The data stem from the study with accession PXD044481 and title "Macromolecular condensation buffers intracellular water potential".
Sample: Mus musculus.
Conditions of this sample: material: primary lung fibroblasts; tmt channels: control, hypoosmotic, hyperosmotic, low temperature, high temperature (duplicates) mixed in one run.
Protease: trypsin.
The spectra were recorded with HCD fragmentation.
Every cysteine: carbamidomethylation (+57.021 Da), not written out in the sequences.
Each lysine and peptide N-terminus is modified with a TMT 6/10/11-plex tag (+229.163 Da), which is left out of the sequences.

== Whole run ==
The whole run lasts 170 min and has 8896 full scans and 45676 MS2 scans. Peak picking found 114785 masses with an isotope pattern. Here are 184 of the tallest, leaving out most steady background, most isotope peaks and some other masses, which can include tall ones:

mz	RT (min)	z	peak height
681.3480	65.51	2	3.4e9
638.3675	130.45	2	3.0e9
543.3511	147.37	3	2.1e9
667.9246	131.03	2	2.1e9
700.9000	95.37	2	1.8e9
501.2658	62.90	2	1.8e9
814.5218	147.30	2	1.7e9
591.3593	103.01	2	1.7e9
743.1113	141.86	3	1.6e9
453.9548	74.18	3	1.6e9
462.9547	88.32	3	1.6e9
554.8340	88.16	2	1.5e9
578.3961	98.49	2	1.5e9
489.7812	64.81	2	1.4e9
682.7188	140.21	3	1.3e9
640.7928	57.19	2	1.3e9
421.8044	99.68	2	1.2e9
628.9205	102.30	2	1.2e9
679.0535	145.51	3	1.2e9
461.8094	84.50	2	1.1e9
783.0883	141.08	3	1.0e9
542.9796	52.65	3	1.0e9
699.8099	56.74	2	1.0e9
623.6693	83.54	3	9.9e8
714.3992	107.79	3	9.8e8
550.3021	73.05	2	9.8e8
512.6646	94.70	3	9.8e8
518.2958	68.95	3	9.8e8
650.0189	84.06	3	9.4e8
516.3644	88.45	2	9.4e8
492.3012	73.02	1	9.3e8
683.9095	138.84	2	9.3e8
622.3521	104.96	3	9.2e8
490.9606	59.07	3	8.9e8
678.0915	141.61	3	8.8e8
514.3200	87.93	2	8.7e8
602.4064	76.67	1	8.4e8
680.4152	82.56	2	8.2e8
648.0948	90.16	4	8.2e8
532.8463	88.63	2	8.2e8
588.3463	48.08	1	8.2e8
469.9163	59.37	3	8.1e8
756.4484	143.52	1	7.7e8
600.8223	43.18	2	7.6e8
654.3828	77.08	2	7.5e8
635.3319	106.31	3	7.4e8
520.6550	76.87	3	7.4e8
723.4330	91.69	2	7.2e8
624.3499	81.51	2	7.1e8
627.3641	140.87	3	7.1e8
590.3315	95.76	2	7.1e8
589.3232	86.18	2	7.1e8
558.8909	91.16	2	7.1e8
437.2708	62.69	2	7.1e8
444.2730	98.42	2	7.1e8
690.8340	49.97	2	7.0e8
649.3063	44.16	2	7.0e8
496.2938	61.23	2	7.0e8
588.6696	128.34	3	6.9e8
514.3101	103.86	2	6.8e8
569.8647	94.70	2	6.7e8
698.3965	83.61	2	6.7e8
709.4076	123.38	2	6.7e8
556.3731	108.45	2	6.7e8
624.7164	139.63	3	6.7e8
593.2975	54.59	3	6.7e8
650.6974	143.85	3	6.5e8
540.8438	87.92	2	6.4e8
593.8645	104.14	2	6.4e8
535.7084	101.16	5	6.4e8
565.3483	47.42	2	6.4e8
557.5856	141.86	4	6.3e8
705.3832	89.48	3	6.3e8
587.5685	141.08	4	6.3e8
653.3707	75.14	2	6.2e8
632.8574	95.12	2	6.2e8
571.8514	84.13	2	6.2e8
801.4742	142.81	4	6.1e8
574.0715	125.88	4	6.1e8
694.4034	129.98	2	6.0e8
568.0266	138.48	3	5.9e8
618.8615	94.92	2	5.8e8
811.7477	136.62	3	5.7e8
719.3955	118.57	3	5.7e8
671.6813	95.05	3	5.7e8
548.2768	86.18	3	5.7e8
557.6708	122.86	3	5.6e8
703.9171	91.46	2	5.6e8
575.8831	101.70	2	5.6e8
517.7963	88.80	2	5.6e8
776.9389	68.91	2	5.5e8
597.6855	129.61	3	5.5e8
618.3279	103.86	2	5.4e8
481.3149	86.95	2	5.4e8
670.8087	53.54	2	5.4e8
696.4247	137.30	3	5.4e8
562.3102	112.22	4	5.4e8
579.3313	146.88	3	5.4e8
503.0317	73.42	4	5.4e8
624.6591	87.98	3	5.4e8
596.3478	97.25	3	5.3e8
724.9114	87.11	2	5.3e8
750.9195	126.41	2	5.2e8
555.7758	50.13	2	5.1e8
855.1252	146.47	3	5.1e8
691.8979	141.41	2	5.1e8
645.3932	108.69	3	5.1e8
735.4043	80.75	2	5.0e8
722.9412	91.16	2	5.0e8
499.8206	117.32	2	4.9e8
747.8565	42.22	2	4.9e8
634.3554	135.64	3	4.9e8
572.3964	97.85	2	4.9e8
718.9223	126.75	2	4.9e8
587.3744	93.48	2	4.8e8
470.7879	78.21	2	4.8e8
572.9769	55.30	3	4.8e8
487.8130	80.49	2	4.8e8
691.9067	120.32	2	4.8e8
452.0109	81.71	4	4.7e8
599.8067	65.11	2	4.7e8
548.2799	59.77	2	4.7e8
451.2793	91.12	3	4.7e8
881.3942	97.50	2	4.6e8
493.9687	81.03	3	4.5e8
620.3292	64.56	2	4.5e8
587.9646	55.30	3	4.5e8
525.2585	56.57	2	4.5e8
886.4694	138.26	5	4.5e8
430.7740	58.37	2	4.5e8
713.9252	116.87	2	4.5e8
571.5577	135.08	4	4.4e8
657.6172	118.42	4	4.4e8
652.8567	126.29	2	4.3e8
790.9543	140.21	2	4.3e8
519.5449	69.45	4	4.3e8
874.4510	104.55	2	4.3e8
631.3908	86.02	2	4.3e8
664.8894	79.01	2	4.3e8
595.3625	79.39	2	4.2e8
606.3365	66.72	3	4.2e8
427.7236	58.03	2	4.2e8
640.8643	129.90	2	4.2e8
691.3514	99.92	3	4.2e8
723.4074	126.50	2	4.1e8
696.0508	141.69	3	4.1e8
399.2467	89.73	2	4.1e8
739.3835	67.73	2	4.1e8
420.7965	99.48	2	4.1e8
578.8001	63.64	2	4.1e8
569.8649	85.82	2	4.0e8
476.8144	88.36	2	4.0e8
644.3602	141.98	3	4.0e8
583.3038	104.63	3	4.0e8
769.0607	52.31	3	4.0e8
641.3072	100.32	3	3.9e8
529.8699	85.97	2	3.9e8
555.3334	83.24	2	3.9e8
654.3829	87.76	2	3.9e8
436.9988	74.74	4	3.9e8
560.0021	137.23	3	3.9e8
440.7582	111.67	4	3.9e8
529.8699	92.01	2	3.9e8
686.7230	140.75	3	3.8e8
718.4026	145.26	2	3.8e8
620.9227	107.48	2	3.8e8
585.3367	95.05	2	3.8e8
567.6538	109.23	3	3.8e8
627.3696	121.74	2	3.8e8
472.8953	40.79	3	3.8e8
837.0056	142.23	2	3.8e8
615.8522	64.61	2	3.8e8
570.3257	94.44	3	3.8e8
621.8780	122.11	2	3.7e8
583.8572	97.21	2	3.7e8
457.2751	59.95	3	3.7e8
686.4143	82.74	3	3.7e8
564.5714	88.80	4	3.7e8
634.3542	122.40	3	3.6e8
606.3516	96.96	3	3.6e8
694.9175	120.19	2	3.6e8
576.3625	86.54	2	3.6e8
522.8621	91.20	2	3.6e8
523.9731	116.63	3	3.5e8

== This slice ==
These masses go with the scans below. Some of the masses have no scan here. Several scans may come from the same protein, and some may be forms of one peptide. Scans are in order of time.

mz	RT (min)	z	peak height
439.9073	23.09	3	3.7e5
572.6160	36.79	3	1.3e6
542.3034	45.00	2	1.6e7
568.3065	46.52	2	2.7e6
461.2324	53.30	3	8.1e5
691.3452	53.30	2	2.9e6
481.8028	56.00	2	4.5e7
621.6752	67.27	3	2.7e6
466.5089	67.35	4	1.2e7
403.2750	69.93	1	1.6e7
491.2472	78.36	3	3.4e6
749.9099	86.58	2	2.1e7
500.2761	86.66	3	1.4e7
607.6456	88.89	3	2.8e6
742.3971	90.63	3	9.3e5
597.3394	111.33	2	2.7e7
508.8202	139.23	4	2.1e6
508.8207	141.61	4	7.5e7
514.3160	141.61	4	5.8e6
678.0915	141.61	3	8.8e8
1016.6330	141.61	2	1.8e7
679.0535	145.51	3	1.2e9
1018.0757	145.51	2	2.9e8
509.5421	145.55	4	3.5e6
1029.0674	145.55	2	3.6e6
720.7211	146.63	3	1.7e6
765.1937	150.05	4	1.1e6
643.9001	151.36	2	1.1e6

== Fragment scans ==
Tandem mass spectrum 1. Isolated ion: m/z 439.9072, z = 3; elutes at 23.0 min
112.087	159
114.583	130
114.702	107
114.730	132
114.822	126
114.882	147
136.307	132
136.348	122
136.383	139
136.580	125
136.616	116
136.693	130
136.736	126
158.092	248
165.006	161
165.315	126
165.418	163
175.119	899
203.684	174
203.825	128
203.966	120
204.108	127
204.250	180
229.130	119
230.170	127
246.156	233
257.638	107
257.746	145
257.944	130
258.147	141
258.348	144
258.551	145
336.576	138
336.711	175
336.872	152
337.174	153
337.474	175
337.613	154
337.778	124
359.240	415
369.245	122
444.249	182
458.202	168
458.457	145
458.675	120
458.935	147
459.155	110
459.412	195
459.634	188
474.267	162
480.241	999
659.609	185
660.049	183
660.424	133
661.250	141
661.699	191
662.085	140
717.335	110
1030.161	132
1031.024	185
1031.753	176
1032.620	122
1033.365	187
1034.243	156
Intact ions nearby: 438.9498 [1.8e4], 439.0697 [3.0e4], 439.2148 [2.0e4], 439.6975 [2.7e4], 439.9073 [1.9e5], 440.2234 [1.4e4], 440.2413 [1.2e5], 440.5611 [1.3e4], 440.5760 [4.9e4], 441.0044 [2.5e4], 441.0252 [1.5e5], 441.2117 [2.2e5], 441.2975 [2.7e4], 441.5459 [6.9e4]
Likeliest peptide: REQSNDIAR
Estimated confidence: 99%
Source protein: Chromobox protein homolog 5 (Cbx5, Q61686)
Identified fragments: {"imm. R-NH3": 112.087, "y_1-NH3": 158.092, "y_1": 175.119, "y_2-NH3": 229.130, "intact tag": 230.170, "y_2": 246.156, "y_3": 359.240, "y_4": 474.267, "b_6++": 480.241}

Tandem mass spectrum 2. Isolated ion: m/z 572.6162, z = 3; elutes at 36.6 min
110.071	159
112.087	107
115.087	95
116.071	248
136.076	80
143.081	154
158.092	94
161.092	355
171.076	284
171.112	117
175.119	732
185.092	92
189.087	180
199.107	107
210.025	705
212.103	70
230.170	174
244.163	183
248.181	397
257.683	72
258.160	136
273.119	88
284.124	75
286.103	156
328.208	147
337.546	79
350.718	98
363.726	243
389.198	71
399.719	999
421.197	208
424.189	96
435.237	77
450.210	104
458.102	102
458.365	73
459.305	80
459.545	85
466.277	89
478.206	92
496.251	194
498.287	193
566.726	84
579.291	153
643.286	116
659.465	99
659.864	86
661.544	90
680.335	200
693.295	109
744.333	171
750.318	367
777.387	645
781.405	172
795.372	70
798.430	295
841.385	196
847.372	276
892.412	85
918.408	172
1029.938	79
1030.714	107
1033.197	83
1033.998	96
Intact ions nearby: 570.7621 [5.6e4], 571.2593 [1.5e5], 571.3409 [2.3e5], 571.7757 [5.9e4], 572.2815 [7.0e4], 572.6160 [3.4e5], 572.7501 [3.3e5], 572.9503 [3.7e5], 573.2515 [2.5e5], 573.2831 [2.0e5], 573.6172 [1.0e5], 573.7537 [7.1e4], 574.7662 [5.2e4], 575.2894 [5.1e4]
Likeliest peptide: REPADAPGGGTGMDR
Estimated confidence: 99%
Source protein: Scaffold attachment factor B1 (Safb, D3YXK2)
Identified fragments: {"imm. R-NH3": 112.087, "y_1-NH3": 158.092, "y_1": 175.119, "internal PGG": 212.103, "intact tag": 230.170, "b_2++": 258.160, "y_2-NH3": 273.119, "internal PAD": 284.124, "b_5++": 399.719, "y_9++": 424.189, "b_6++": 435.237, "y_4": 478.206, "b_2-NH3": 498.287, "y_7": 693.295, "y_8": 750.318, "b_5-NH3": 781.405, "b_5": 798.430, "y_9": 847.372, "y_10": 918.408}

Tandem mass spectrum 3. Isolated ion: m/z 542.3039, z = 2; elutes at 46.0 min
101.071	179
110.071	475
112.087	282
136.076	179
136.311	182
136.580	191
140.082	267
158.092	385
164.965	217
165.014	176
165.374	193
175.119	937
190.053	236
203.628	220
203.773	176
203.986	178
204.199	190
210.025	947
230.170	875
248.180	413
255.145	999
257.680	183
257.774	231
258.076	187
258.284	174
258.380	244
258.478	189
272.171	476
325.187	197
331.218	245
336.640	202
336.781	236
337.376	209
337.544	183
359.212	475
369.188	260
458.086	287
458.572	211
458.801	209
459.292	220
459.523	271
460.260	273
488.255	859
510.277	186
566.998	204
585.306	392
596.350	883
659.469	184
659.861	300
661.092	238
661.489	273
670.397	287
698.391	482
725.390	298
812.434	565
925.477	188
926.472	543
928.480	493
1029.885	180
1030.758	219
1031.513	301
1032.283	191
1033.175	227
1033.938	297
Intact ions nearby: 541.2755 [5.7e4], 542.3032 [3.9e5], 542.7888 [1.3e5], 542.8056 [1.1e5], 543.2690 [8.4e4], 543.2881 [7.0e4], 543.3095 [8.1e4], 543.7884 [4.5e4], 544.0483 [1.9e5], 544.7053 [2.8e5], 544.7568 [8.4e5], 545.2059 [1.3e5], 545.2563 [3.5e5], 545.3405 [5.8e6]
Likeliest peptide: EEPLNPR
Estimated confidence: 99%
Source protein: Phosphatidylinositol 3,4,5-trisphosphate 5-phosphatase 2 (Inppl1, Q6P549)
Identified fragments: {"imm. R-NH3": 112.087, "y_1-NH3": 158.092, "y_1": 175.119, "intact tag": 230.170, "y_2-NH3": 255.145, "y_2": 272.171, "internal PLN": 325.187, "a_1": 331.218, "b_1": 359.212, "y_3-NH3": 369.188, "a_2": 460.260, "b_2": 488.255, "b_3": 585.306, "y_5": 596.350, "a_4": 670.397, "b_4": 698.391, "y_6": 725.390, "b_5": 812.434}

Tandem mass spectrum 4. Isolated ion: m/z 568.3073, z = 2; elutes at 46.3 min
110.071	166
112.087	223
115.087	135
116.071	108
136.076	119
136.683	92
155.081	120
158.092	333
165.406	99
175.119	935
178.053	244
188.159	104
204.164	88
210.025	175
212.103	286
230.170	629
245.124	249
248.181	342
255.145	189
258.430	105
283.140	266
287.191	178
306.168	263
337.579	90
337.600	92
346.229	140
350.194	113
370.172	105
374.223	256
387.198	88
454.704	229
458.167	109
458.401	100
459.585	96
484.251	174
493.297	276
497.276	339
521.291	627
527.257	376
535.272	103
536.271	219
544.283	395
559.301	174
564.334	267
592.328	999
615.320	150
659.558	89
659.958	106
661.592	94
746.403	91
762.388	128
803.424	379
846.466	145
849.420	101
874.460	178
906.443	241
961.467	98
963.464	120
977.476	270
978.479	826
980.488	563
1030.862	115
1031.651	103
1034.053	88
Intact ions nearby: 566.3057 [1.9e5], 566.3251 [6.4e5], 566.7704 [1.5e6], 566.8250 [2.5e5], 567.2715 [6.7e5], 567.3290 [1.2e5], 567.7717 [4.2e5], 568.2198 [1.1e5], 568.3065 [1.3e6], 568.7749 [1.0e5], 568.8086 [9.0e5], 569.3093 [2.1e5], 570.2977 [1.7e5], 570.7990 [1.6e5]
Likeliest peptide: GSFAPGGASR
Estimated confidence: 99%
Source protein: Scaffold attachment factor B1 (Safb, D3YXK2)
Identified fragments: {"imm. R-NH3": 112.087, "internal PG": 155.081, "y_1-NH3": 158.092, "y_1": 175.119, "internal PGG": 212.103, "intact tag": 230.170, "y_2-NH3": 245.124, "internal APGG": 283.140, "b_1": 287.191, "a_2": 346.229, "internal PGGAS": 370.172, "b_2": 374.223, "a_3": 493.297, "b_3": 521.291, "y_6-NH3": 527.257, "y_6": 544.283, "precursor-H2O++": 559.301, "a_4": 564.334, "b_4": 592.328, "y_7": 615.320, "b_6": 746.403, "y_8": 762.388, "b_7": 803.424, "a_8": 846.466, "y_9": 849.420, "b_8": 874.460}

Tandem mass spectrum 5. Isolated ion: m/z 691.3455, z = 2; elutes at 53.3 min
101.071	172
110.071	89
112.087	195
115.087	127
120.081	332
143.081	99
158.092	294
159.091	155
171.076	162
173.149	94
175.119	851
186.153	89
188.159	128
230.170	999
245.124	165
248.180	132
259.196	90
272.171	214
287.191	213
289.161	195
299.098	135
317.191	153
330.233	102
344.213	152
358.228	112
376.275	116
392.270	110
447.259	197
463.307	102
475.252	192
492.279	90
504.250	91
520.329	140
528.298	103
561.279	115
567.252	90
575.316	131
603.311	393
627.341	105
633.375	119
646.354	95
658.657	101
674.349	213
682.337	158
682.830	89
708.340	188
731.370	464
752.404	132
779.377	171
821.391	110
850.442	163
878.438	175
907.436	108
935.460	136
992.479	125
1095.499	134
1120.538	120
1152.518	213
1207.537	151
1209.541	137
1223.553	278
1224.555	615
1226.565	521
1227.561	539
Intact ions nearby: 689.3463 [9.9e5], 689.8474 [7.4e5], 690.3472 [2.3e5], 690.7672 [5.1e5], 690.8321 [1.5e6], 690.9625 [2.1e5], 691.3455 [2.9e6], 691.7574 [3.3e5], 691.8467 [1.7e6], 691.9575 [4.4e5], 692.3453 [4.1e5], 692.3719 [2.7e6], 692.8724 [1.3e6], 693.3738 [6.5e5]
Likeliest peptide: GGMQAGFGGQSR
Estimated confidence: 99%
Source protein: Scaffold attachment factor B1 (Safb, D3YXK2)
Identified fragments: {"imm. Q": 101.071, "imm. R-NH3": 112.087, "imm. F": 120.081, "y_1-NH3": 158.092, "y_1": 175.119, "intact tag": 230.170, "y_2-NH3": 245.124, "a_1": 259.196, "b_1": 287.191, "b_2": 344.213, "a_3": 447.259, "b_3": 475.252, "y_5": 504.250, "a_4": 575.316, "b_4": 603.311, "a_5": 646.354, "b_5": 674.349, "precursor-H2O++": 682.337, "precursor-NH3++": 682.830, "y_7": 708.340, "b_6": 731.370, "y_8": 779.377, "a_7": 850.442, "b_7": 878.438, "y_9": 907.436, "b_8": 935.460, "b_9": 992.479, "y_11": 1095.499, "b_10": 1120.538}

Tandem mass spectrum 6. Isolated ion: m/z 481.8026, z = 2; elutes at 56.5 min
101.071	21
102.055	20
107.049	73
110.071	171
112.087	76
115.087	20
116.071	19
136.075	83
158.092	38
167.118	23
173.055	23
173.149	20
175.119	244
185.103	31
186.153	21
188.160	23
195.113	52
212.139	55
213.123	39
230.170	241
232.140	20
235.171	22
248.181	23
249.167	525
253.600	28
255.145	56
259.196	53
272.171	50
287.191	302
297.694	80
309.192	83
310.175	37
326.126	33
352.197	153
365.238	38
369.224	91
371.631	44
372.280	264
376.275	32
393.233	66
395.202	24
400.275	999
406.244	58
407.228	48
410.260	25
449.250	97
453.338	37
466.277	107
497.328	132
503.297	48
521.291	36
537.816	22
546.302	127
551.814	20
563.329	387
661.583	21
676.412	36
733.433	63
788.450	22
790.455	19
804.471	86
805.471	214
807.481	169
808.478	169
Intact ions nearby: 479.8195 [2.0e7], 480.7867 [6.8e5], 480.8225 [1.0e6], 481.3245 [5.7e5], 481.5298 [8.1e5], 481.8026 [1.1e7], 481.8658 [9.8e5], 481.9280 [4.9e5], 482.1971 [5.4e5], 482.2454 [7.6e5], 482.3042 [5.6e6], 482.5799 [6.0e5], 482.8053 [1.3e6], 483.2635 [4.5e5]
Likeliest peptide: GLPPPPR
Estimated confidence: 60%
Alternatives: GIPPPPR (prob. 35%)
Mass alone cannot separate the I and L versions.
Source protein: Scaffold attachment factor B1 (Safb, D3YXK2) (or a close relative)
Identified fragments for the leading candidate: {"imm. R-NH3": 112.087, "y_1-NH3": 158.092, "internal PP-CO": 167.118, "y_1": 175.119, "internal PP": 195.113, "intact tag": 230.170, "y_2-NH3": 255.145, "a_1": 259.196, "y_2": 272.171, "b_1": 287.191, "y_3-NH3": 352.197, "y_3": 369.224, "a_2": 372.280, "b_2": 400.275, "y_4-NH3": 449.250, "y_4": 466.277, "b_3": 497.328, "y_5-NH3": 546.302, "y_5": 563.329, "y_6": 676.412}

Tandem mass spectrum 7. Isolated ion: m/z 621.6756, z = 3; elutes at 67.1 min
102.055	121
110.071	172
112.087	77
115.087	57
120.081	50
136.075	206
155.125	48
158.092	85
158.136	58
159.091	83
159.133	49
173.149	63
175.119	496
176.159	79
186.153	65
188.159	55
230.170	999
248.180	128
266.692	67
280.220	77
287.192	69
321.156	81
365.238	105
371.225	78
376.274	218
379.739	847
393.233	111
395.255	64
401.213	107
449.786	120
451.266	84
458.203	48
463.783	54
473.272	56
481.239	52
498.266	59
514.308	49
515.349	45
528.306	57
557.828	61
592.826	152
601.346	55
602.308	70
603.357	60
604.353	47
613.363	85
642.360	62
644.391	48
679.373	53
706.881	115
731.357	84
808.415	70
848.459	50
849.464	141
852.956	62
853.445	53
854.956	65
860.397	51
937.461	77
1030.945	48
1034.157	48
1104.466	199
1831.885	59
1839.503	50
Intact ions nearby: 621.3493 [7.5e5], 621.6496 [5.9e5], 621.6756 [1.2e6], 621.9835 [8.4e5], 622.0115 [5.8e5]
Likeliest peptide: KW[+15.9949]HEEVEIYR
Estimated confidence: 90%
Source protein: Apolipoprotein A-I (APOA1, P15497, Bos taurus), a common contaminant
Identified fragments: {"imm. E": 102.055, "imm. H": 110.071, "imm. R-NH3": 112.087, "imm. Y": 136.075, "y_1-NH3": 158.092, "imm. W": 159.091, "y_1": 175.119, "intact tag": 230.170, "y_2-NH3": 321.156, "b_2++": 395.255, "y_3": 451.266, "b_3++": 463.783, "b_4++": 528.306, "b_5++": 592.826, "b_6++": 642.360, "y_5": 679.373, "b_7++": 706.881, "y_6": 808.415, "y_7": 937.461}

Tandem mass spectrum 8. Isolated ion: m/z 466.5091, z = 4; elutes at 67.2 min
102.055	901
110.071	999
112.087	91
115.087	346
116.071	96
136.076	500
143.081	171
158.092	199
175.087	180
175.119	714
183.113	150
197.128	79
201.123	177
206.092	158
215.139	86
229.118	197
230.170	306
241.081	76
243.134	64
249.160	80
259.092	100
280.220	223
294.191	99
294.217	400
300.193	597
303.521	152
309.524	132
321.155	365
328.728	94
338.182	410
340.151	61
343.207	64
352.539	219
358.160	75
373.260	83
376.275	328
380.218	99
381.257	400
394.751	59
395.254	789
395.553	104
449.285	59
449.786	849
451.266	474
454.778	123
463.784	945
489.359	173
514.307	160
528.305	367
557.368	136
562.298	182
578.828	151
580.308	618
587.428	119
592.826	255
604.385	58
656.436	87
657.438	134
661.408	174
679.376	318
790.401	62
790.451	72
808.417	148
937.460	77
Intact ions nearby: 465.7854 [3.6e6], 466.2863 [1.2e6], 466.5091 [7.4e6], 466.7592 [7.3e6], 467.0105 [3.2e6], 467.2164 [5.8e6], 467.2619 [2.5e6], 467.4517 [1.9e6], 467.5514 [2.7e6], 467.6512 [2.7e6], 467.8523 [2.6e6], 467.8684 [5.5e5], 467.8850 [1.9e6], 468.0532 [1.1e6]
Same neutral mass as scan 7, in a different charge state and at about the same time. The peaks in common include that scan's b_3++, b_4++, b_5++, y_1, y_3, y_5, y_6 and y_7.
Likeliest peptide: KW[+15.9949]HEEVEIYR
Estimated confidence: 90%
Source protein: Apolipoprotein A-I (APOA1, P15497, Bos taurus), a common contaminant
Identified fragments: {"imm. E": 102.055, "imm. H": 110.071, "imm. R-NH3": 112.087, "imm. Y": 136.076, "y_1-NH3": 158.092, "y_1": 175.119, "internal EV-CO": 201.123, "internal EI-CO": 215.139, "internal EV": 229.118, "intact tag": 230.170, "internal EE-H2O": 241.081, "internal EI": 243.134, "internal EE": 259.092, "b_1++": 294.217, "b_3+++": 309.524, "y_2-NH3": 321.155, "y_2": 338.182, "internal EEV-H2O": 340.151, "b_4+++": 352.539, "internal EEV": 358.160, "b_2++": 395.254, "b_5+++": 395.553, "y_3": 451.266, "b_3-H2O++": 454.778, "b_3++": 463.784, "b_4++": 528.305, "y_4-H2O": 562.298, "y_4": 580.308, "b_1": 587.428, "b_5++": 592.826, "y_5": 679.376, "y_6-H2O": 790.401, "y_6": 808.417, "y_7": 937.460}

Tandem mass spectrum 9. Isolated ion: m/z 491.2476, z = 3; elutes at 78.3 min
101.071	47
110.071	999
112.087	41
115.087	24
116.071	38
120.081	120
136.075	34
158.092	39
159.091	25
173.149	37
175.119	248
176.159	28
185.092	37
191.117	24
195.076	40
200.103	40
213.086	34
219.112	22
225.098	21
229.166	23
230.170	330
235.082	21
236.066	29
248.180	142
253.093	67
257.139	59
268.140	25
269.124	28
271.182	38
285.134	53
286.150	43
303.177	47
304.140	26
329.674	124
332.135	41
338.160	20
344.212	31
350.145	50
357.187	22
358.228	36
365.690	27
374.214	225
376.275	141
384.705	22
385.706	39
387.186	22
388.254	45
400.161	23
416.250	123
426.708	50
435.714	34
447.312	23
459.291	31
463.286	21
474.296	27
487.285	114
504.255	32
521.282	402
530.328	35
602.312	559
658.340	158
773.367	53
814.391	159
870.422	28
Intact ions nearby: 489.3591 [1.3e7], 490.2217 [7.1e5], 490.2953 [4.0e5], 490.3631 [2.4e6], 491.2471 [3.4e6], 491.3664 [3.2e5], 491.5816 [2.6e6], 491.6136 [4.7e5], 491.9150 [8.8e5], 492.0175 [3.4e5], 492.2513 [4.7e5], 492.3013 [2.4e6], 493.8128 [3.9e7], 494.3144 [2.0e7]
Likeliest peptide: WADPDHFAQR
Estimated confidence: 99%
Source protein: Exostosin-1 (Ext1, P97464)
Identified fragments: {"imm. Q": 101.071, "imm. H": 110.071, "imm. R-NH3": 112.087, "imm. F": 120.081, "y_1-NH3": 158.092, "imm. W": 159.091, "y_1": 175.119, "internal DP-CO": 185.092, "internal FA-CO": 191.117, "internal AQ": 200.103, "internal DP": 213.086, "internal FA": 219.112, "internal DH-CO": 225.098, "intact tag": 230.170, "internal DH": 253.093, "internal HF-CO": 257.139, "internal HF": 285.134, "y_2-NH3": 286.150, "y_2": 303.177, "y_5++": 329.674, "internal PDH": 350.145, "y_3-NH3": 357.187, "y_3": 374.214, "y_6++": 387.186, "a_1": 388.254, "internal DHF": 400.161, "b_1": 416.250, "y_7-H2O++": 426.708, "y_7++": 435.714, "a_2": 459.291, "b_2": 487.285, "y_4-NH3": 504.255, "y_4": 521.282, "b_3": 602.312, "y_5": 658.340, "y_6": 773.367, "b_5": 814.391, "y_7": 870.422}

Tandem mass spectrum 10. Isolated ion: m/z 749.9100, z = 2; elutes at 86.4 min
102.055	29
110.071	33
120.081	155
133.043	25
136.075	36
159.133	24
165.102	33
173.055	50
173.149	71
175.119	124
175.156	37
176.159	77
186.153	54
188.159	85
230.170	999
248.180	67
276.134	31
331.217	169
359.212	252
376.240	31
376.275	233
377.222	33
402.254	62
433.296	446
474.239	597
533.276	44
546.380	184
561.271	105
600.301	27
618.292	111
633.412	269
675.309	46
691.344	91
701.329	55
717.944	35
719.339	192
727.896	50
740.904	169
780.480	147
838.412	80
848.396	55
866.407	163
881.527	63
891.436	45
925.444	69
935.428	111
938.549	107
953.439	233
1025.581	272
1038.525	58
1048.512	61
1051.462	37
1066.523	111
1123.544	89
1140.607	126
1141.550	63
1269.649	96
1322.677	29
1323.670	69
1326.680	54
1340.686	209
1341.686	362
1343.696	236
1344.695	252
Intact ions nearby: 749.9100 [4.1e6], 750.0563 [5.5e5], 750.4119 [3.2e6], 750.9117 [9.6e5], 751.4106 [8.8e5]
Likeliest peptide: EDSGTFSLGK
Estimated confidence: 99%
Source protein: Interferon-inducible double-stranded RNA-dependent protein kinase activator A (Prkra, Q9WTX2)
Identified fragments: {"imm. E": 102.055, "imm. F": 120.081, "intact tag": 230.170, "a_1": 331.217, "b_1": 359.212, "y_1": 376.275, "y_2": 433.296, "b_2": 474.239, "a_3": 533.276, "y_3": 546.380, "b_3": 561.271, "b_4": 618.292, "y_4": 633.412, "a_5": 691.344, "b_5-H2O": 701.329, "b_5": 719.339, "precursor-H2O++": 740.904, "y_5": 780.480, "a_6": 838.412, "b_6-H2O": 848.396, "b_6": 866.407, "y_6": 881.527, "a_7": 925.444, "b_7-H2O": 935.428, "y_7": 938.549, "b_7": 953.439, "y_8": 1025.581, "a_8": 1038.525, "b_8-H2O": 1048.512, "b_8": 1066.523, "b_9": 1123.544, "y_9": 1140.607}

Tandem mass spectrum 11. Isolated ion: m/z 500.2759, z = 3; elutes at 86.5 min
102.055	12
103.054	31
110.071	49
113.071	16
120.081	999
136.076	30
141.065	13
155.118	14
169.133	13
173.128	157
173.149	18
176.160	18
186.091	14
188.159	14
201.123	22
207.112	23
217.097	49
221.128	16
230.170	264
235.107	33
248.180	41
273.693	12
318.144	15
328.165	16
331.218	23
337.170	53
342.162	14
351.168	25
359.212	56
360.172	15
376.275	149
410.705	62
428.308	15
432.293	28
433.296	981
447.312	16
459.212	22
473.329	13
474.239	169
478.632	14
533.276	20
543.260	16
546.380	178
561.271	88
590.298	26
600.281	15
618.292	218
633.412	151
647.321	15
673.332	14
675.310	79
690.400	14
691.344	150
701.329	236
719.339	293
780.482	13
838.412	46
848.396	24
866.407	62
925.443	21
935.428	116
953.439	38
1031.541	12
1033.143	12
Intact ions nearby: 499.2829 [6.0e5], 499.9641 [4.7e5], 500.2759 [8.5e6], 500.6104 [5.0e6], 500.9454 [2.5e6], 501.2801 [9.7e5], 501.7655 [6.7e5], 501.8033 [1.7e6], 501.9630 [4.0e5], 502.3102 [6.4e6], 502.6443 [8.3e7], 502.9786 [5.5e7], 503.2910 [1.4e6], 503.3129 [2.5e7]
Same neutral mass as scan 10, at another charge and at about the same time. Shared peaks include scan 10's b_5, b_6, b_7, y_1, y_2, y_3, y_4 and y_5.
Likeliest peptide: EDSGTFSLGK
Estimated confidence: 99%
Source protein: Interferon-inducible double-stranded RNA-dependent protein kinase activator A (Prkra, Q9WTX2)
Identified fragments: {"imm. E": 102.055, "imm. F": 120.081, "internal SL-CO": 173.128, "internal SL": 201.123, "internal FS-CO": 207.112, "internal FS-H2O": 217.097, "intact tag": 230.170, "internal FS": 235.107, "y_3++": 273.693, "a_1": 331.218, "b_1": 359.212, "y_1": 376.275, "y_2": 433.296, "b_2": 474.239, "a_3": 533.276, "b_3-H2O": 543.260, "y_3": 546.380, "b_3": 561.271, "a_4": 590.298, "b_4-H2O": 600.281, "b_4": 618.292, "y_4": 633.412, "a_5": 691.344, "b_5-H2O": 701.329, "b_5": 719.339, "y_5": 780.482, "a_6": 838.412, "b_6-H2O": 848.396, "b_6": 866.407, "a_7": 925.443, "b_7-H2O": 935.428, "b_7": 953.439}

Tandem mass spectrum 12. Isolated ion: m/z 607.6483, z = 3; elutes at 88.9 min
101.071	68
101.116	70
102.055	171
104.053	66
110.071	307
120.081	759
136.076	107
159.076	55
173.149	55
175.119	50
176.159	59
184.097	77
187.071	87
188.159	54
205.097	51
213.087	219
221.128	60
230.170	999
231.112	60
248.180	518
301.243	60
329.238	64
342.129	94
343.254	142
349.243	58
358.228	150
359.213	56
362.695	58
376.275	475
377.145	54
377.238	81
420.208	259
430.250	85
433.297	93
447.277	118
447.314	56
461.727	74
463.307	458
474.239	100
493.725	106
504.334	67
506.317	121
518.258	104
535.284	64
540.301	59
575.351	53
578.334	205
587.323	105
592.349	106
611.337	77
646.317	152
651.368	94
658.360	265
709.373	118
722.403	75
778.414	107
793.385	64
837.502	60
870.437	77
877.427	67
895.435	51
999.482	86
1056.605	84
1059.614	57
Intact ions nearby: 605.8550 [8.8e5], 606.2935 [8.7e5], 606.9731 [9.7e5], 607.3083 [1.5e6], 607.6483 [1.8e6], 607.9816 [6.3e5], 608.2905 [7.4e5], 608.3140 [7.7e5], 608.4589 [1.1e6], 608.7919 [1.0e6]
Likeliest peptide: EDLHDM[+15.9949]LASMGK
Estimated confidence: 99%
Source protein: Myosin, light chain 12A, regulatory, non-sarcomeric (Myl12a, Q6ZWQ9)
Identified fragments: {"imm. E": 102.055, "imm. M": 104.053, "imm. H": 110.071, "intact tag": 230.170, "b_1": 359.213, "b_4++": 362.695, "y_1": 376.275, "b_5++": 420.208, "y_2": 433.297, "b_2": 474.239, "b_6++": 493.725, "b_3": 587.323, "y_4": 651.368, "y_5": 722.403}

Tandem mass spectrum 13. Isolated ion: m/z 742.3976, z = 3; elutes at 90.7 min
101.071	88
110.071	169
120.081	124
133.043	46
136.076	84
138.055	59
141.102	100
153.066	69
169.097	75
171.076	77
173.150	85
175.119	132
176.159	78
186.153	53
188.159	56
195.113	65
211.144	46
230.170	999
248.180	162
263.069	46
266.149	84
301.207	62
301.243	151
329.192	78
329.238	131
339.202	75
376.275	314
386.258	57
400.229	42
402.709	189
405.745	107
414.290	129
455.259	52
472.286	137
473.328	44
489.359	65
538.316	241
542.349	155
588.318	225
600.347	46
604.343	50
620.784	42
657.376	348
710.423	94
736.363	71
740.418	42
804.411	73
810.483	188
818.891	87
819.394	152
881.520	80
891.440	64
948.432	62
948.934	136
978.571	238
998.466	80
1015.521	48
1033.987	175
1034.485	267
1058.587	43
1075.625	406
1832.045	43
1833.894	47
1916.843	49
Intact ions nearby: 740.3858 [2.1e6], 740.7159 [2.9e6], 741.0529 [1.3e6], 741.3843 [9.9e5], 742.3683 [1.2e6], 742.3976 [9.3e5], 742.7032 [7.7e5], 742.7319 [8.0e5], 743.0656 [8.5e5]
Likeliest peptide: ALQDM[+15.9949]SSTAPPAPLQPSIR
Estimated confidence: 99%
Source protein: Phosphatidylinositol 3,4,5-trisphosphate 5-phosphatase 2 (Inppl1, Q6P549)
Identified fragments: {"imm. Q": 101.071, "y_1": 175.119, "intact tag": 230.170, "internal APP": 266.149, "b_1": 301.207, "internal PLQ": 339.202, "y_7++": 405.745, "b_2": 414.290, "y_4-NH3": 455.259, "y_4": 472.286, "y_10++": 538.316, "b_3": 542.349, "y_5": 600.347, "internal PPAPLQ": 604.343, "b_4": 657.376, "b_5-CH4SO": 740.418, "b_5": 804.411, "y_7": 810.483, "y_8": 881.520, "b_6": 891.440, "y_9": 978.571, "b_8-CH4SO": 1015.521, "y_10": 1075.625}

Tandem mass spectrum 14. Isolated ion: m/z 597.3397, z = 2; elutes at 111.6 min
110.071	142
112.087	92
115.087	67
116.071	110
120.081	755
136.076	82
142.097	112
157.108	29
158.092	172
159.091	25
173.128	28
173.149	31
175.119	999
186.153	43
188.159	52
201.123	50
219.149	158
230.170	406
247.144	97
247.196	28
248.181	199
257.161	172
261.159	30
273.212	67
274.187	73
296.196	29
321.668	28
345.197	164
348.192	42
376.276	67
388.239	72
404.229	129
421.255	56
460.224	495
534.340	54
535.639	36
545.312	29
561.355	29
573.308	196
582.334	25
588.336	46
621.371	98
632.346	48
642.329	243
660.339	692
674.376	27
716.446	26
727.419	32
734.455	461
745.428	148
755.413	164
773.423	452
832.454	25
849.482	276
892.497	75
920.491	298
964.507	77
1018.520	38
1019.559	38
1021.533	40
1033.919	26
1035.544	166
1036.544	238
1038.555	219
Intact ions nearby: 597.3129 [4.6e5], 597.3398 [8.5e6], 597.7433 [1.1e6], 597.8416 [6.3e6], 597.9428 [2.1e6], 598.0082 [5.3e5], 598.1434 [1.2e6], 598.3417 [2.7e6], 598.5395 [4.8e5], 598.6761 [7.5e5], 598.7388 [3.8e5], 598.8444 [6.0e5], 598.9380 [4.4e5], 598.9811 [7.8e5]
Likeliest peptide: DDISIFVR
Estimated confidence: 99%
Source protein: Ataxin-10 (Atxn10, P28658)
Identified fragments: {"imm. R-NH3": 112.087, "imm. F": 120.081, "y_1-H2O": 157.108, "y_1-NH3": 158.092, "internal IS-CO": 173.128, "y_1": 175.119, "internal IS": 201.123, "internal FV-CO": 219.149, "intact tag": 230.170, "internal FV": 247.144, "y_2-NH3": 257.161, "internal IF": 261.159, "y_2": 274.187, "b_1": 345.197, "internal SIF": 348.192, "y_3-NH3": 404.229, "y_3": 421.255, "b_2": 460.224, "y_4": 534.340, "a_3": 545.312, "b_3": 573.308, "precursor-H2O++": 588.336, "y_5": 621.371, "a_4": 632.346, "b_4-H2O": 642.329, "b_4": 660.339, "y_6-H2O": 716.446, "y_6": 734.455, "a_5": 745.428, "b_5-H2O": 755.413, "b_5": 773.423, "y_7-NH3": 832.454, "y_7": 849.482, "a_6": 892.497, "b_6": 920.491, "b_7": 1019.559}

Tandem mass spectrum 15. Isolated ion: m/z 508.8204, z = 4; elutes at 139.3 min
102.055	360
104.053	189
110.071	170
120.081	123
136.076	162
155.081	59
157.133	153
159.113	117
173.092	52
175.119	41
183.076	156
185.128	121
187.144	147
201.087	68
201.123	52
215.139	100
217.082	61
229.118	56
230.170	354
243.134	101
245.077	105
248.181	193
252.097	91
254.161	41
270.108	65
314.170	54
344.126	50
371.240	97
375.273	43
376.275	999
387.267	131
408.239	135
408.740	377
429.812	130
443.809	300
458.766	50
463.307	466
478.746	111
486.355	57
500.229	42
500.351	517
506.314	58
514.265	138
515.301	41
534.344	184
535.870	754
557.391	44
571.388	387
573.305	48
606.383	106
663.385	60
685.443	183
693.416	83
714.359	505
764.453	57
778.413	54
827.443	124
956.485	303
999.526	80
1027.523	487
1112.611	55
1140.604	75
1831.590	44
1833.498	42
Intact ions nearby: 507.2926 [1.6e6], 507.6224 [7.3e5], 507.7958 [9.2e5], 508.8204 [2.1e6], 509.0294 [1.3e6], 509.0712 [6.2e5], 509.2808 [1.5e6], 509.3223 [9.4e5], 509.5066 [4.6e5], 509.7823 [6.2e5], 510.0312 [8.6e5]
Likeliest peptide: KVSILAAIDEASK
Estimated confidence: 99%
Source protein: Apolipoprotein A-I (APOA1, P15497, Bos taurus), a common contaminant
Identified fragments: {"imm. E": 102.055, "intact tag": 230.170, "y_1": 376.275, "b_3++": 387.267, "b_4++": 443.809, "y_2": 463.307, "b_5++": 500.351, "y_3": 534.344, "b_6++": 535.870, "b_7++": 571.388, "y_4": 663.385, "b_9++": 685.443, "y_5": 778.413}

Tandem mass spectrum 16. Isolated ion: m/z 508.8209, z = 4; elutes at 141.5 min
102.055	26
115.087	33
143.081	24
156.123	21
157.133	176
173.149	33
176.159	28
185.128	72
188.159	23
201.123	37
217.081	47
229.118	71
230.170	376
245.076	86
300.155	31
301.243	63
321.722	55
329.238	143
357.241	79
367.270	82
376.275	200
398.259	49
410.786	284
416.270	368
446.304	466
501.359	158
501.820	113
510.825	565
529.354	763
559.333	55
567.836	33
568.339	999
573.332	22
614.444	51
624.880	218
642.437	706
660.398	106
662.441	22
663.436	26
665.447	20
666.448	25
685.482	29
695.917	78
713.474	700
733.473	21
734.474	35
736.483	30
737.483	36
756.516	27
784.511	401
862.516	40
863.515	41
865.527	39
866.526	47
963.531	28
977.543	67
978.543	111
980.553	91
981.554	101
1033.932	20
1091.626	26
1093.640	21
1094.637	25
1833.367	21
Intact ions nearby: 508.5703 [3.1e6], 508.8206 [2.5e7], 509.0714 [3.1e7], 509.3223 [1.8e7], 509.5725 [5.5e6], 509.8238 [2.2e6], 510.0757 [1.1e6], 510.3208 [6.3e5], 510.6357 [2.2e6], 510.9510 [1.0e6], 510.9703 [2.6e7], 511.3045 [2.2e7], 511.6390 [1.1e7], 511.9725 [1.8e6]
Likeliest peptide: VSILAAIDEASKK
Estimated confidence: 99%
Source protein: Apolipoprotein A-I (APOA1, P15497, Bos taurus), a common contaminant
Identified fragments: {"imm. E": 102.055, "internal AA-CO": 115.087, "internal AA": 143.081, "internal LA-CO": 157.133, "internal LA": 185.128, "internal SI": 201.123, "internal DE-CO": 217.081, "internal ID": 229.118, "intact tag": 230.170, "internal DE": 245.076, "internal AID": 300.155, "a_1": 301.243, "b_1": 329.238, "y_2++": 367.270, "y_1": 376.275, "b_2-H2O": 398.259, "y_3++": 410.786, "b_2": 416.270, "y_4++": 446.304, "a_3": 501.359, "y_5-H2O++": 501.820, "y_5++": 510.825, "b_3": 529.354, "y_6-H2O++": 559.333, "y_6++": 568.339, "a_4": 614.444, "y_7++": 624.880, "b_4": 642.437, "y_8++": 660.398, "a_5": 685.482, "y_9++": 695.917, "b_5": 713.474, "a_6": 756.516, "b_6": 784.511}

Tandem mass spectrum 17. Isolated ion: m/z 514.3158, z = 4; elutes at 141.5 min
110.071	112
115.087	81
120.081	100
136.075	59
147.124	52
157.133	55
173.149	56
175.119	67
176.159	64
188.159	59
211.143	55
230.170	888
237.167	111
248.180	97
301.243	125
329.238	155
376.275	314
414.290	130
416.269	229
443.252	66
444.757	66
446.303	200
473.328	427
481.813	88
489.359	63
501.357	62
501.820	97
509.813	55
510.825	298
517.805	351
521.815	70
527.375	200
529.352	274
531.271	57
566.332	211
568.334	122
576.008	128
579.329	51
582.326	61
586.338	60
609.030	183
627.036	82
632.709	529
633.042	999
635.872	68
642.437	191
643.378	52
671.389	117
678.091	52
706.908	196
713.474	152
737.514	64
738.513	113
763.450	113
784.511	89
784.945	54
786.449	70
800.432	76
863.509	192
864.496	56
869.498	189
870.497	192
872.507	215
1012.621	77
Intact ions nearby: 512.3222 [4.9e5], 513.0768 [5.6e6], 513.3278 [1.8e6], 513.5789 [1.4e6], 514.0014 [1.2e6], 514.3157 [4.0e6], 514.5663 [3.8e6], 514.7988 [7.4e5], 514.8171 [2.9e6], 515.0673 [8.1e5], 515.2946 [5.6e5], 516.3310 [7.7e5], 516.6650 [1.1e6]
Relative to scan 16, this peptide measures about 21.98 Da heavier. Recurring here: scan 16's b_1, b_2, b_3, b_4, b_5, b_6, y_1 and y_4++. Shifted by that mass, divided by the ion's charge: scan 16's y_5++ to 521.815, y_6++ to 579.329, y_7++ to 635.872, y_8++ to 671.389, y_9++ to 706.908.
Likeliest peptide: VSILAAIDEASKK with a sodium ion in place of a proton (+21.982 Da); the site is not settled
Estimated confidence: 90%
Source protein: Apolipoprotein A-I (APOA1, P15497, Bos taurus), a common contaminant
Identified fragments: {"intact tag": 230.170, "a_1": 301.243, "b_1": 329.238, "y_1": 376.275, "b_2": 416.269, "y_4++": 446.303, "a_3": 501.357, "precursor-H2O++++": 509.813, "y_5++": 521.815, "b_3": 529.352, "y_12+++": 576.008, "y_6++": 579.329, "y_7++": 635.872, "b_4": 642.437, "y_8++": 671.389, "y_9++": 706.908, "b_5": 713.474, "y_10++": 763.450, "b_6": 784.511, "y_12++": 863.509, "b_8": 1012.621}

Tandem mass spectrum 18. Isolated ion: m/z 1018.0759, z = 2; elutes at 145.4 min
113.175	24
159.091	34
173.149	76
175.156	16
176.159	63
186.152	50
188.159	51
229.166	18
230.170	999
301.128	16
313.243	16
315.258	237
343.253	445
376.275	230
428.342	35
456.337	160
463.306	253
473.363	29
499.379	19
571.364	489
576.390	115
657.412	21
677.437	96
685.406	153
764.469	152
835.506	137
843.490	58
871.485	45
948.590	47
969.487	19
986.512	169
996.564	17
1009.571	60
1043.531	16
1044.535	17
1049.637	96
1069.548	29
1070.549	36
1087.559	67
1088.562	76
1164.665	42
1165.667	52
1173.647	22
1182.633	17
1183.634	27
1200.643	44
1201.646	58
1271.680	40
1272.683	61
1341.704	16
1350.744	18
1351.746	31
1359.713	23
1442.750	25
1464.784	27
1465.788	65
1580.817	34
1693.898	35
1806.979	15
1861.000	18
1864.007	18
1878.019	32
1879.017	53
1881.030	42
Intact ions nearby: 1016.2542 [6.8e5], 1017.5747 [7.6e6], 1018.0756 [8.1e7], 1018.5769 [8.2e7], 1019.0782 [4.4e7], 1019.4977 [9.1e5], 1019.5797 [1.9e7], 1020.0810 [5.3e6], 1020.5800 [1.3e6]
Likeliest peptide: LLDNWDTLASTLSK
Estimated confidence: 99%
Source protein: Apolipoprotein A-I (APOA1, P15497, Bos taurus), a common contaminant
Identified fragments: {"imm. W": 159.091, "intact tag": 230.170, "internal NW": 301.128, "a_1": 315.258, "b_1": 343.253, "y_1": 376.275, "a_2": 428.342, "b_2": 456.337, "y_2": 463.306, "b_3": 571.364, "y_3": 576.390, "a_4": 657.412, "y_4": 677.437, "b_4": 685.406, "y_5": 764.469, "y_6": 835.506, "a_5": 843.490, "b_5": 871.485, "y_7": 948.590, "b_6-NH3": 969.487, "b_6": 986.512, "precursor-NH3++": 1009.571, "y_8": 1049.637, "b_7-H2O": 1069.548, "b_7-H2O isotope": 1070.549, "b_7": 1087.559, "b_7 isotope": 1088.562, "y_9": 1164.665, "y_9 isotope": 1165.667, "b_8-H2O": 1182.633, "b_8": 1200.643, "b_8 isotope": 1201.646, "b_9": 1271.680, "b_9 isotope": 1272.683, "y_10": 1350.744, "y_11": 1464.784}

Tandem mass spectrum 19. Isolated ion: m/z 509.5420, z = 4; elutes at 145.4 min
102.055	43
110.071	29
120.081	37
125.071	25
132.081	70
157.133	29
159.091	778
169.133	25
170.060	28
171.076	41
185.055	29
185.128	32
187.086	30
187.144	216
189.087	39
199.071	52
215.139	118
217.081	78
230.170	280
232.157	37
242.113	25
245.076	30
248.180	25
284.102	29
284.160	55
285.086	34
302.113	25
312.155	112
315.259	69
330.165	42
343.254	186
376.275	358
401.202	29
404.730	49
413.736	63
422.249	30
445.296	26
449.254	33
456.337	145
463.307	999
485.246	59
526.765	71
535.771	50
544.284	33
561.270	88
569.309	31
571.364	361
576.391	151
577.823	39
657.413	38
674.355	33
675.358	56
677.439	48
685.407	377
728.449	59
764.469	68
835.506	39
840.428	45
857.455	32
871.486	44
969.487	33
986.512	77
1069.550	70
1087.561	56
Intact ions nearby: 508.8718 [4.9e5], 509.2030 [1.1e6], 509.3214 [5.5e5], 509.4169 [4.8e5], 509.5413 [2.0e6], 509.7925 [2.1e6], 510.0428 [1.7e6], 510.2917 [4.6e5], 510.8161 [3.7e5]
The same neutral mass as scan 18, at another charge and at about the same time. Shared peaks include that scan's b_6, b_7, y_1, y_2, y_3, y_4, y_5 and y_6.
Likeliest peptide: LLDNWDTLASTLSK
Estimated confidence: 99%
Source protein: Apolipoprotein A-I (APOA1, P15497, Bos taurus), a common contaminant
Identified fragments: {"internal LA-CO": 157.133, "imm. W": 159.091, "internal ST-H2O": 171.076, "internal LA": 185.128, "internal TL-CO": 187.144, "internal ST": 189.087, "internal DT-H2O": 199.071, "internal TL": 215.139, "internal DT": 217.081, "intact tag": 230.170, "y_2++": 232.157, "internal WD": 302.113, "internal DTL-H2O": 312.155, "a_1": 315.259, "internal DTL": 330.165, "b_1": 343.254, "y_1": 376.275, "internal DTLA": 401.202, "y_2-H2O": 445.296, "b_2": 456.337, "y_2": 463.307, "b_3": 571.364, "y_3": 576.391, "a_4": 657.413, "y_4": 677.439, "b_4": 685.407, "y_5": 764.469, "y_6": 835.506, "b_5": 871.486, "b_6-NH3": 969.487, "b_6": 986.512, "b_7-H2O": 1069.550, "b_7": 1087.561}

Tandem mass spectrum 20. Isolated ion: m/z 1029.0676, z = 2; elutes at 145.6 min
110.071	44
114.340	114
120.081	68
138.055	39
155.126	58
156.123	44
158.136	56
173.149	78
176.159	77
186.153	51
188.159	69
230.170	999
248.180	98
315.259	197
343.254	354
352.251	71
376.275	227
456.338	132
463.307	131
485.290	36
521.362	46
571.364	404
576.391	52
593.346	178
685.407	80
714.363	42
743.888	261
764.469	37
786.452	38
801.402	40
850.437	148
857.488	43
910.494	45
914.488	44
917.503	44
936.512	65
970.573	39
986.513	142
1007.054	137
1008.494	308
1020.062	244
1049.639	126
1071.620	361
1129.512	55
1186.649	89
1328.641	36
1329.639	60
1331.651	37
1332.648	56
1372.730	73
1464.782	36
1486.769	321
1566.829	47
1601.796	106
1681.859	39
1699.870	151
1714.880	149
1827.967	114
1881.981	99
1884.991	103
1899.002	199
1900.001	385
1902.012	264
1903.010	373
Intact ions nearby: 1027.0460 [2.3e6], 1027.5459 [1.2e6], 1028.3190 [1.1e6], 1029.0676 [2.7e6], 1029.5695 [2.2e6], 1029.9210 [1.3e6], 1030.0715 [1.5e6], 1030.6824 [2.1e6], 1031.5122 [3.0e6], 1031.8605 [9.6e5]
Likeliest peptide: no confident match

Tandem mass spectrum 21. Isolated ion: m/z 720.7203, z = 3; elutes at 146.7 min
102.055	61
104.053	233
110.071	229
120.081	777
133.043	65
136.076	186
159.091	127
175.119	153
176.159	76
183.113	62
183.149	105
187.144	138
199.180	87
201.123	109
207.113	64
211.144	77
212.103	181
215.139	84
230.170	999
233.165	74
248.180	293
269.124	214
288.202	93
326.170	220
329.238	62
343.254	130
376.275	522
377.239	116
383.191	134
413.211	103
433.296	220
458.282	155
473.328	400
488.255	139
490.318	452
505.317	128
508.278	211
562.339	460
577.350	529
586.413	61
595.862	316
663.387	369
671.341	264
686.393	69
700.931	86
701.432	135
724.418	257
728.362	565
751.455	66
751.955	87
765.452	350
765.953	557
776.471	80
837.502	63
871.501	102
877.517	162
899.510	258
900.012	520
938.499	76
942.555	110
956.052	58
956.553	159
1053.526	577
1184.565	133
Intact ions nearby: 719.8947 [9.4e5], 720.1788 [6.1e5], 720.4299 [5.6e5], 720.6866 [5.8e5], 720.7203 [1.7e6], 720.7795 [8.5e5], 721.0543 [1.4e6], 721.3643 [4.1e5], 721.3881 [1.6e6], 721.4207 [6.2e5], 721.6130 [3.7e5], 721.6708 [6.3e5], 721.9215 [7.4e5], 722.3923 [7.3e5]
Likeliest peptide: FMYGPLDMVTLTGEK
Estimated confidence: 99%
Source protein: Membrane-associated phosphatidylinositol transfer protein 2 (Pitpnm2, Q6ZPQ6)
Identified fragments: {"imm. E": 102.055, "imm. M": 104.053, "imm. F": 120.081, "imm. Y": 136.076, "intact tag": 230.170, "internal PLD": 326.170, "y_1": 376.275, "b_1": 377.239, "internal GPLD": 383.191, "y_2": 505.317, "b_2": 508.278, "y_3": 562.339, "y_4": 663.387, "b_3": 671.341, "b_4": 728.362, "y_5": 776.471, "y_6": 877.517, "b_6": 938.499, "b_7": 1053.526, "b_8": 1184.565}

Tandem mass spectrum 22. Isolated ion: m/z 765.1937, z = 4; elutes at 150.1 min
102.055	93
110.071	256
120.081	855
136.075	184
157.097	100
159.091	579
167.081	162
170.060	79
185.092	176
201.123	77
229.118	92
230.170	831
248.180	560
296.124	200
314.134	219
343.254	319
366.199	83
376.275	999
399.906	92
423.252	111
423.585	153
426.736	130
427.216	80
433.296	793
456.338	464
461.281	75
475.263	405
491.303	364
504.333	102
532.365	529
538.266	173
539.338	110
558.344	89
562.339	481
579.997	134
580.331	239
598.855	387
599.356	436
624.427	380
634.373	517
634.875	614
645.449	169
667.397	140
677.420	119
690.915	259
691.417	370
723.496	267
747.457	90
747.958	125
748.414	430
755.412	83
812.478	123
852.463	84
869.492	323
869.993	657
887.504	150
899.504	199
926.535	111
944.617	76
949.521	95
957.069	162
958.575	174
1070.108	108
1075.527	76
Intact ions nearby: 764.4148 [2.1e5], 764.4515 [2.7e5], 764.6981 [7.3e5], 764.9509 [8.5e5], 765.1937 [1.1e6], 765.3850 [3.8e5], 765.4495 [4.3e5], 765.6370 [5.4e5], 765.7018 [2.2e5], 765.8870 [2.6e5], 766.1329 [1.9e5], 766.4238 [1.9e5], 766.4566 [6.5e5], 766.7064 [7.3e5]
Likeliest peptide: SQLITDIIDIVKDPVPPSEYK
Estimated confidence: 90%
Source protein: Membrane-associated phosphatidylinositol transfer protein 2 (Pitpnm2, Q6ZPQ6)
Identified fragments: {"imm. E": 102.055, "imm. Y": 136.075, "intact tag": 230.170, "y_1": 376.275, "y_5++": 426.736, "y_6++": 475.263, "y_2": 539.338, "b_3": 558.344, "y_4": 755.412, "y_5": 852.463, "b_6-H2O": 869.492, "b_6": 887.504, "y_6": 949.521, "b_13++": 957.069}

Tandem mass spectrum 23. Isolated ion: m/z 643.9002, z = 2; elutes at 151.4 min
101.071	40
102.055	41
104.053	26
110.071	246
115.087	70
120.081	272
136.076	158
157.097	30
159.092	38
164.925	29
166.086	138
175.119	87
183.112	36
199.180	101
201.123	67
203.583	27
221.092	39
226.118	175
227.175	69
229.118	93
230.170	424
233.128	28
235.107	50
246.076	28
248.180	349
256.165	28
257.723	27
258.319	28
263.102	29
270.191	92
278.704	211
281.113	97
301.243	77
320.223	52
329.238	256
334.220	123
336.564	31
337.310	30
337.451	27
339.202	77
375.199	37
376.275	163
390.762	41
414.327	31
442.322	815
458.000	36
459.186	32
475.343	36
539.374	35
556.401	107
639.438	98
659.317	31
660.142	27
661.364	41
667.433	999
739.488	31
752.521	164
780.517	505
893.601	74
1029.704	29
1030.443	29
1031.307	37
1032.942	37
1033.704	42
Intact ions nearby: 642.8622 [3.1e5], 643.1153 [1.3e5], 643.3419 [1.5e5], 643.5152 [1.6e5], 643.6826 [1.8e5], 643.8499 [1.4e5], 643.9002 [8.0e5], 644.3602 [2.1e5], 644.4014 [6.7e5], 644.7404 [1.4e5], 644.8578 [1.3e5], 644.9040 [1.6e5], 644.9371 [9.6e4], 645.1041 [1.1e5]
Likeliest peptide: VLPQLLLDF
Estimated confidence: 99%
Source protein: Centromere protein X (Cenpx, Q8C4X1)
Identified fragments: {"imm. Q": 101.071, "imm. F": 120.081, "y_1": 166.086, "internal LL-CO": 199.180, "internal LD-CO": 201.123, "internal PQ": 226.118, "internal LL": 227.175, "internal LD": 229.118, "intact tag": 230.170, "y_2-H2O": 263.102, "y_2": 281.113, "a_1": 301.243, "b_1": 329.238, "internal LPQ": 339.202, "a_2": 414.327, "b_2": 442.322, "b_3": 539.374, "a_4": 639.438, "b_4": 667.433, "a_5": 752.521, "b_5": 780.517, "b_6": 893.601}

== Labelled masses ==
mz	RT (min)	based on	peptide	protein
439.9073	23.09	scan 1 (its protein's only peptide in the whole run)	REQSNDIAR	Cbx5 (rests on one peptide)
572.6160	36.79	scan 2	REPADAPGGGTGMDR	Safb
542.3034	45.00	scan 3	EEPLNPR	Inppl1
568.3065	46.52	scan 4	GSFAPGGASR	Safb
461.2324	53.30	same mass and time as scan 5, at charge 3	GGMQAGFGGQSR	Safb
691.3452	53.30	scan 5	GGMQAGFGGQSR	Safb
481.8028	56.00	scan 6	GLPPPPR (I or L uncertain)	Safb (or a close relative)
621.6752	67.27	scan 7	KW[+15.9949]HEEVEIYR	APOA1 of Bos taurus, a contaminant
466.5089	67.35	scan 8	KW[+15.9949]HEEVEIYR	APOA1 of Bos taurus, a contaminant
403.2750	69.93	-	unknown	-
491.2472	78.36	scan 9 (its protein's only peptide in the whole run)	WADPDHFAQR	Ext1 (rests on one peptide)
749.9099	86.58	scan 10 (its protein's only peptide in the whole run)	EDSGTFSLGK	Prkra (rests on one peptide)
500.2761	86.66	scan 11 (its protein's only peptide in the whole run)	EDSGTFSLGK	Prkra (rests on one peptide)
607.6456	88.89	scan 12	EDLHDM[+15.9949]LASMGK	Myl12a
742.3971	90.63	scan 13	ALQDM[+15.9949]SSTAPPAPLQPSIR	Inppl1
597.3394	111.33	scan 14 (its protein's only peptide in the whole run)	DDISIFVR	Atxn10 (rests on one peptide)
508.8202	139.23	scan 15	KVSILAAIDEASK	APOA1 of Bos taurus, a contaminant
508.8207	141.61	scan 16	VSILAAIDEASKK	APOA1 of Bos taurus, a contaminant
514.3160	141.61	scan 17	VSILAAIDEASKK with a sodium ion in place of a proton (+21.982 Da) (unlocalised)	APOA1 of Bos taurus, a contaminant
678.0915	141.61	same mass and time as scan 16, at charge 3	VSILAAIDEASKK	APOA1 of Bos taurus, a contaminant
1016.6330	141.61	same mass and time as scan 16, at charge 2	VSILAAIDEASKK	APOA1 of Bos taurus, a contaminant
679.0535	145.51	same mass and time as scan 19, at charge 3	LLDNWDTLASTLSK	APOA1 of Bos taurus, a contaminant
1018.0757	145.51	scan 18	LLDNWDTLASTLSK	APOA1 of Bos taurus, a contaminant
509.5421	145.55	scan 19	LLDNWDTLASTLSK	APOA1 of Bos taurus, a contaminant
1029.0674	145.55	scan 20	unknown	-
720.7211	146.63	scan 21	FMYGPLDMVTLTGEK	Pitpnm2
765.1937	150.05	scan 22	SQLITDIIDIVKDPVPPSEYK	Pitpnm2
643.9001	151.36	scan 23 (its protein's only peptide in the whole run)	VLPQLLLDF	Cenpx (rests on one peptide)

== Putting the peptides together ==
- Scans 2, 4, 5 and 6: 4 peptides of Scaffold attachment factor B1 (Safb, D3YXK2). These scans cover residues 317-331, 833-839, 897-906 and 913-924 of its 937 residues. 1 of the peptides could also come from a close relative.
- Scans 3 and 13: 2 peptides of Phosphatidylinositol 3,4,5-trisphosphate 5-phosphatase 2 (Inppl1, Q6P549). These scans cover residues 285-303 and 955-961 of its 1257 residues.
- Scans 7, 8, 15, 16, 17, 18 and 19: 4 peptides of Apolipoprotein A-I (APOA1, P15497, Bos taurus), a common contaminant. These scans cover residues 69-82, 130-139 and 248-261 of its 265 residues.
- Scans 21 and 22: 2 peptides of Membrane-associated phosphatidylinositol transfer protein 2 (Pitpnm2, Q6ZPQ6). These scans cover residues 134-154 and 1010-1024 of its 1335 residues.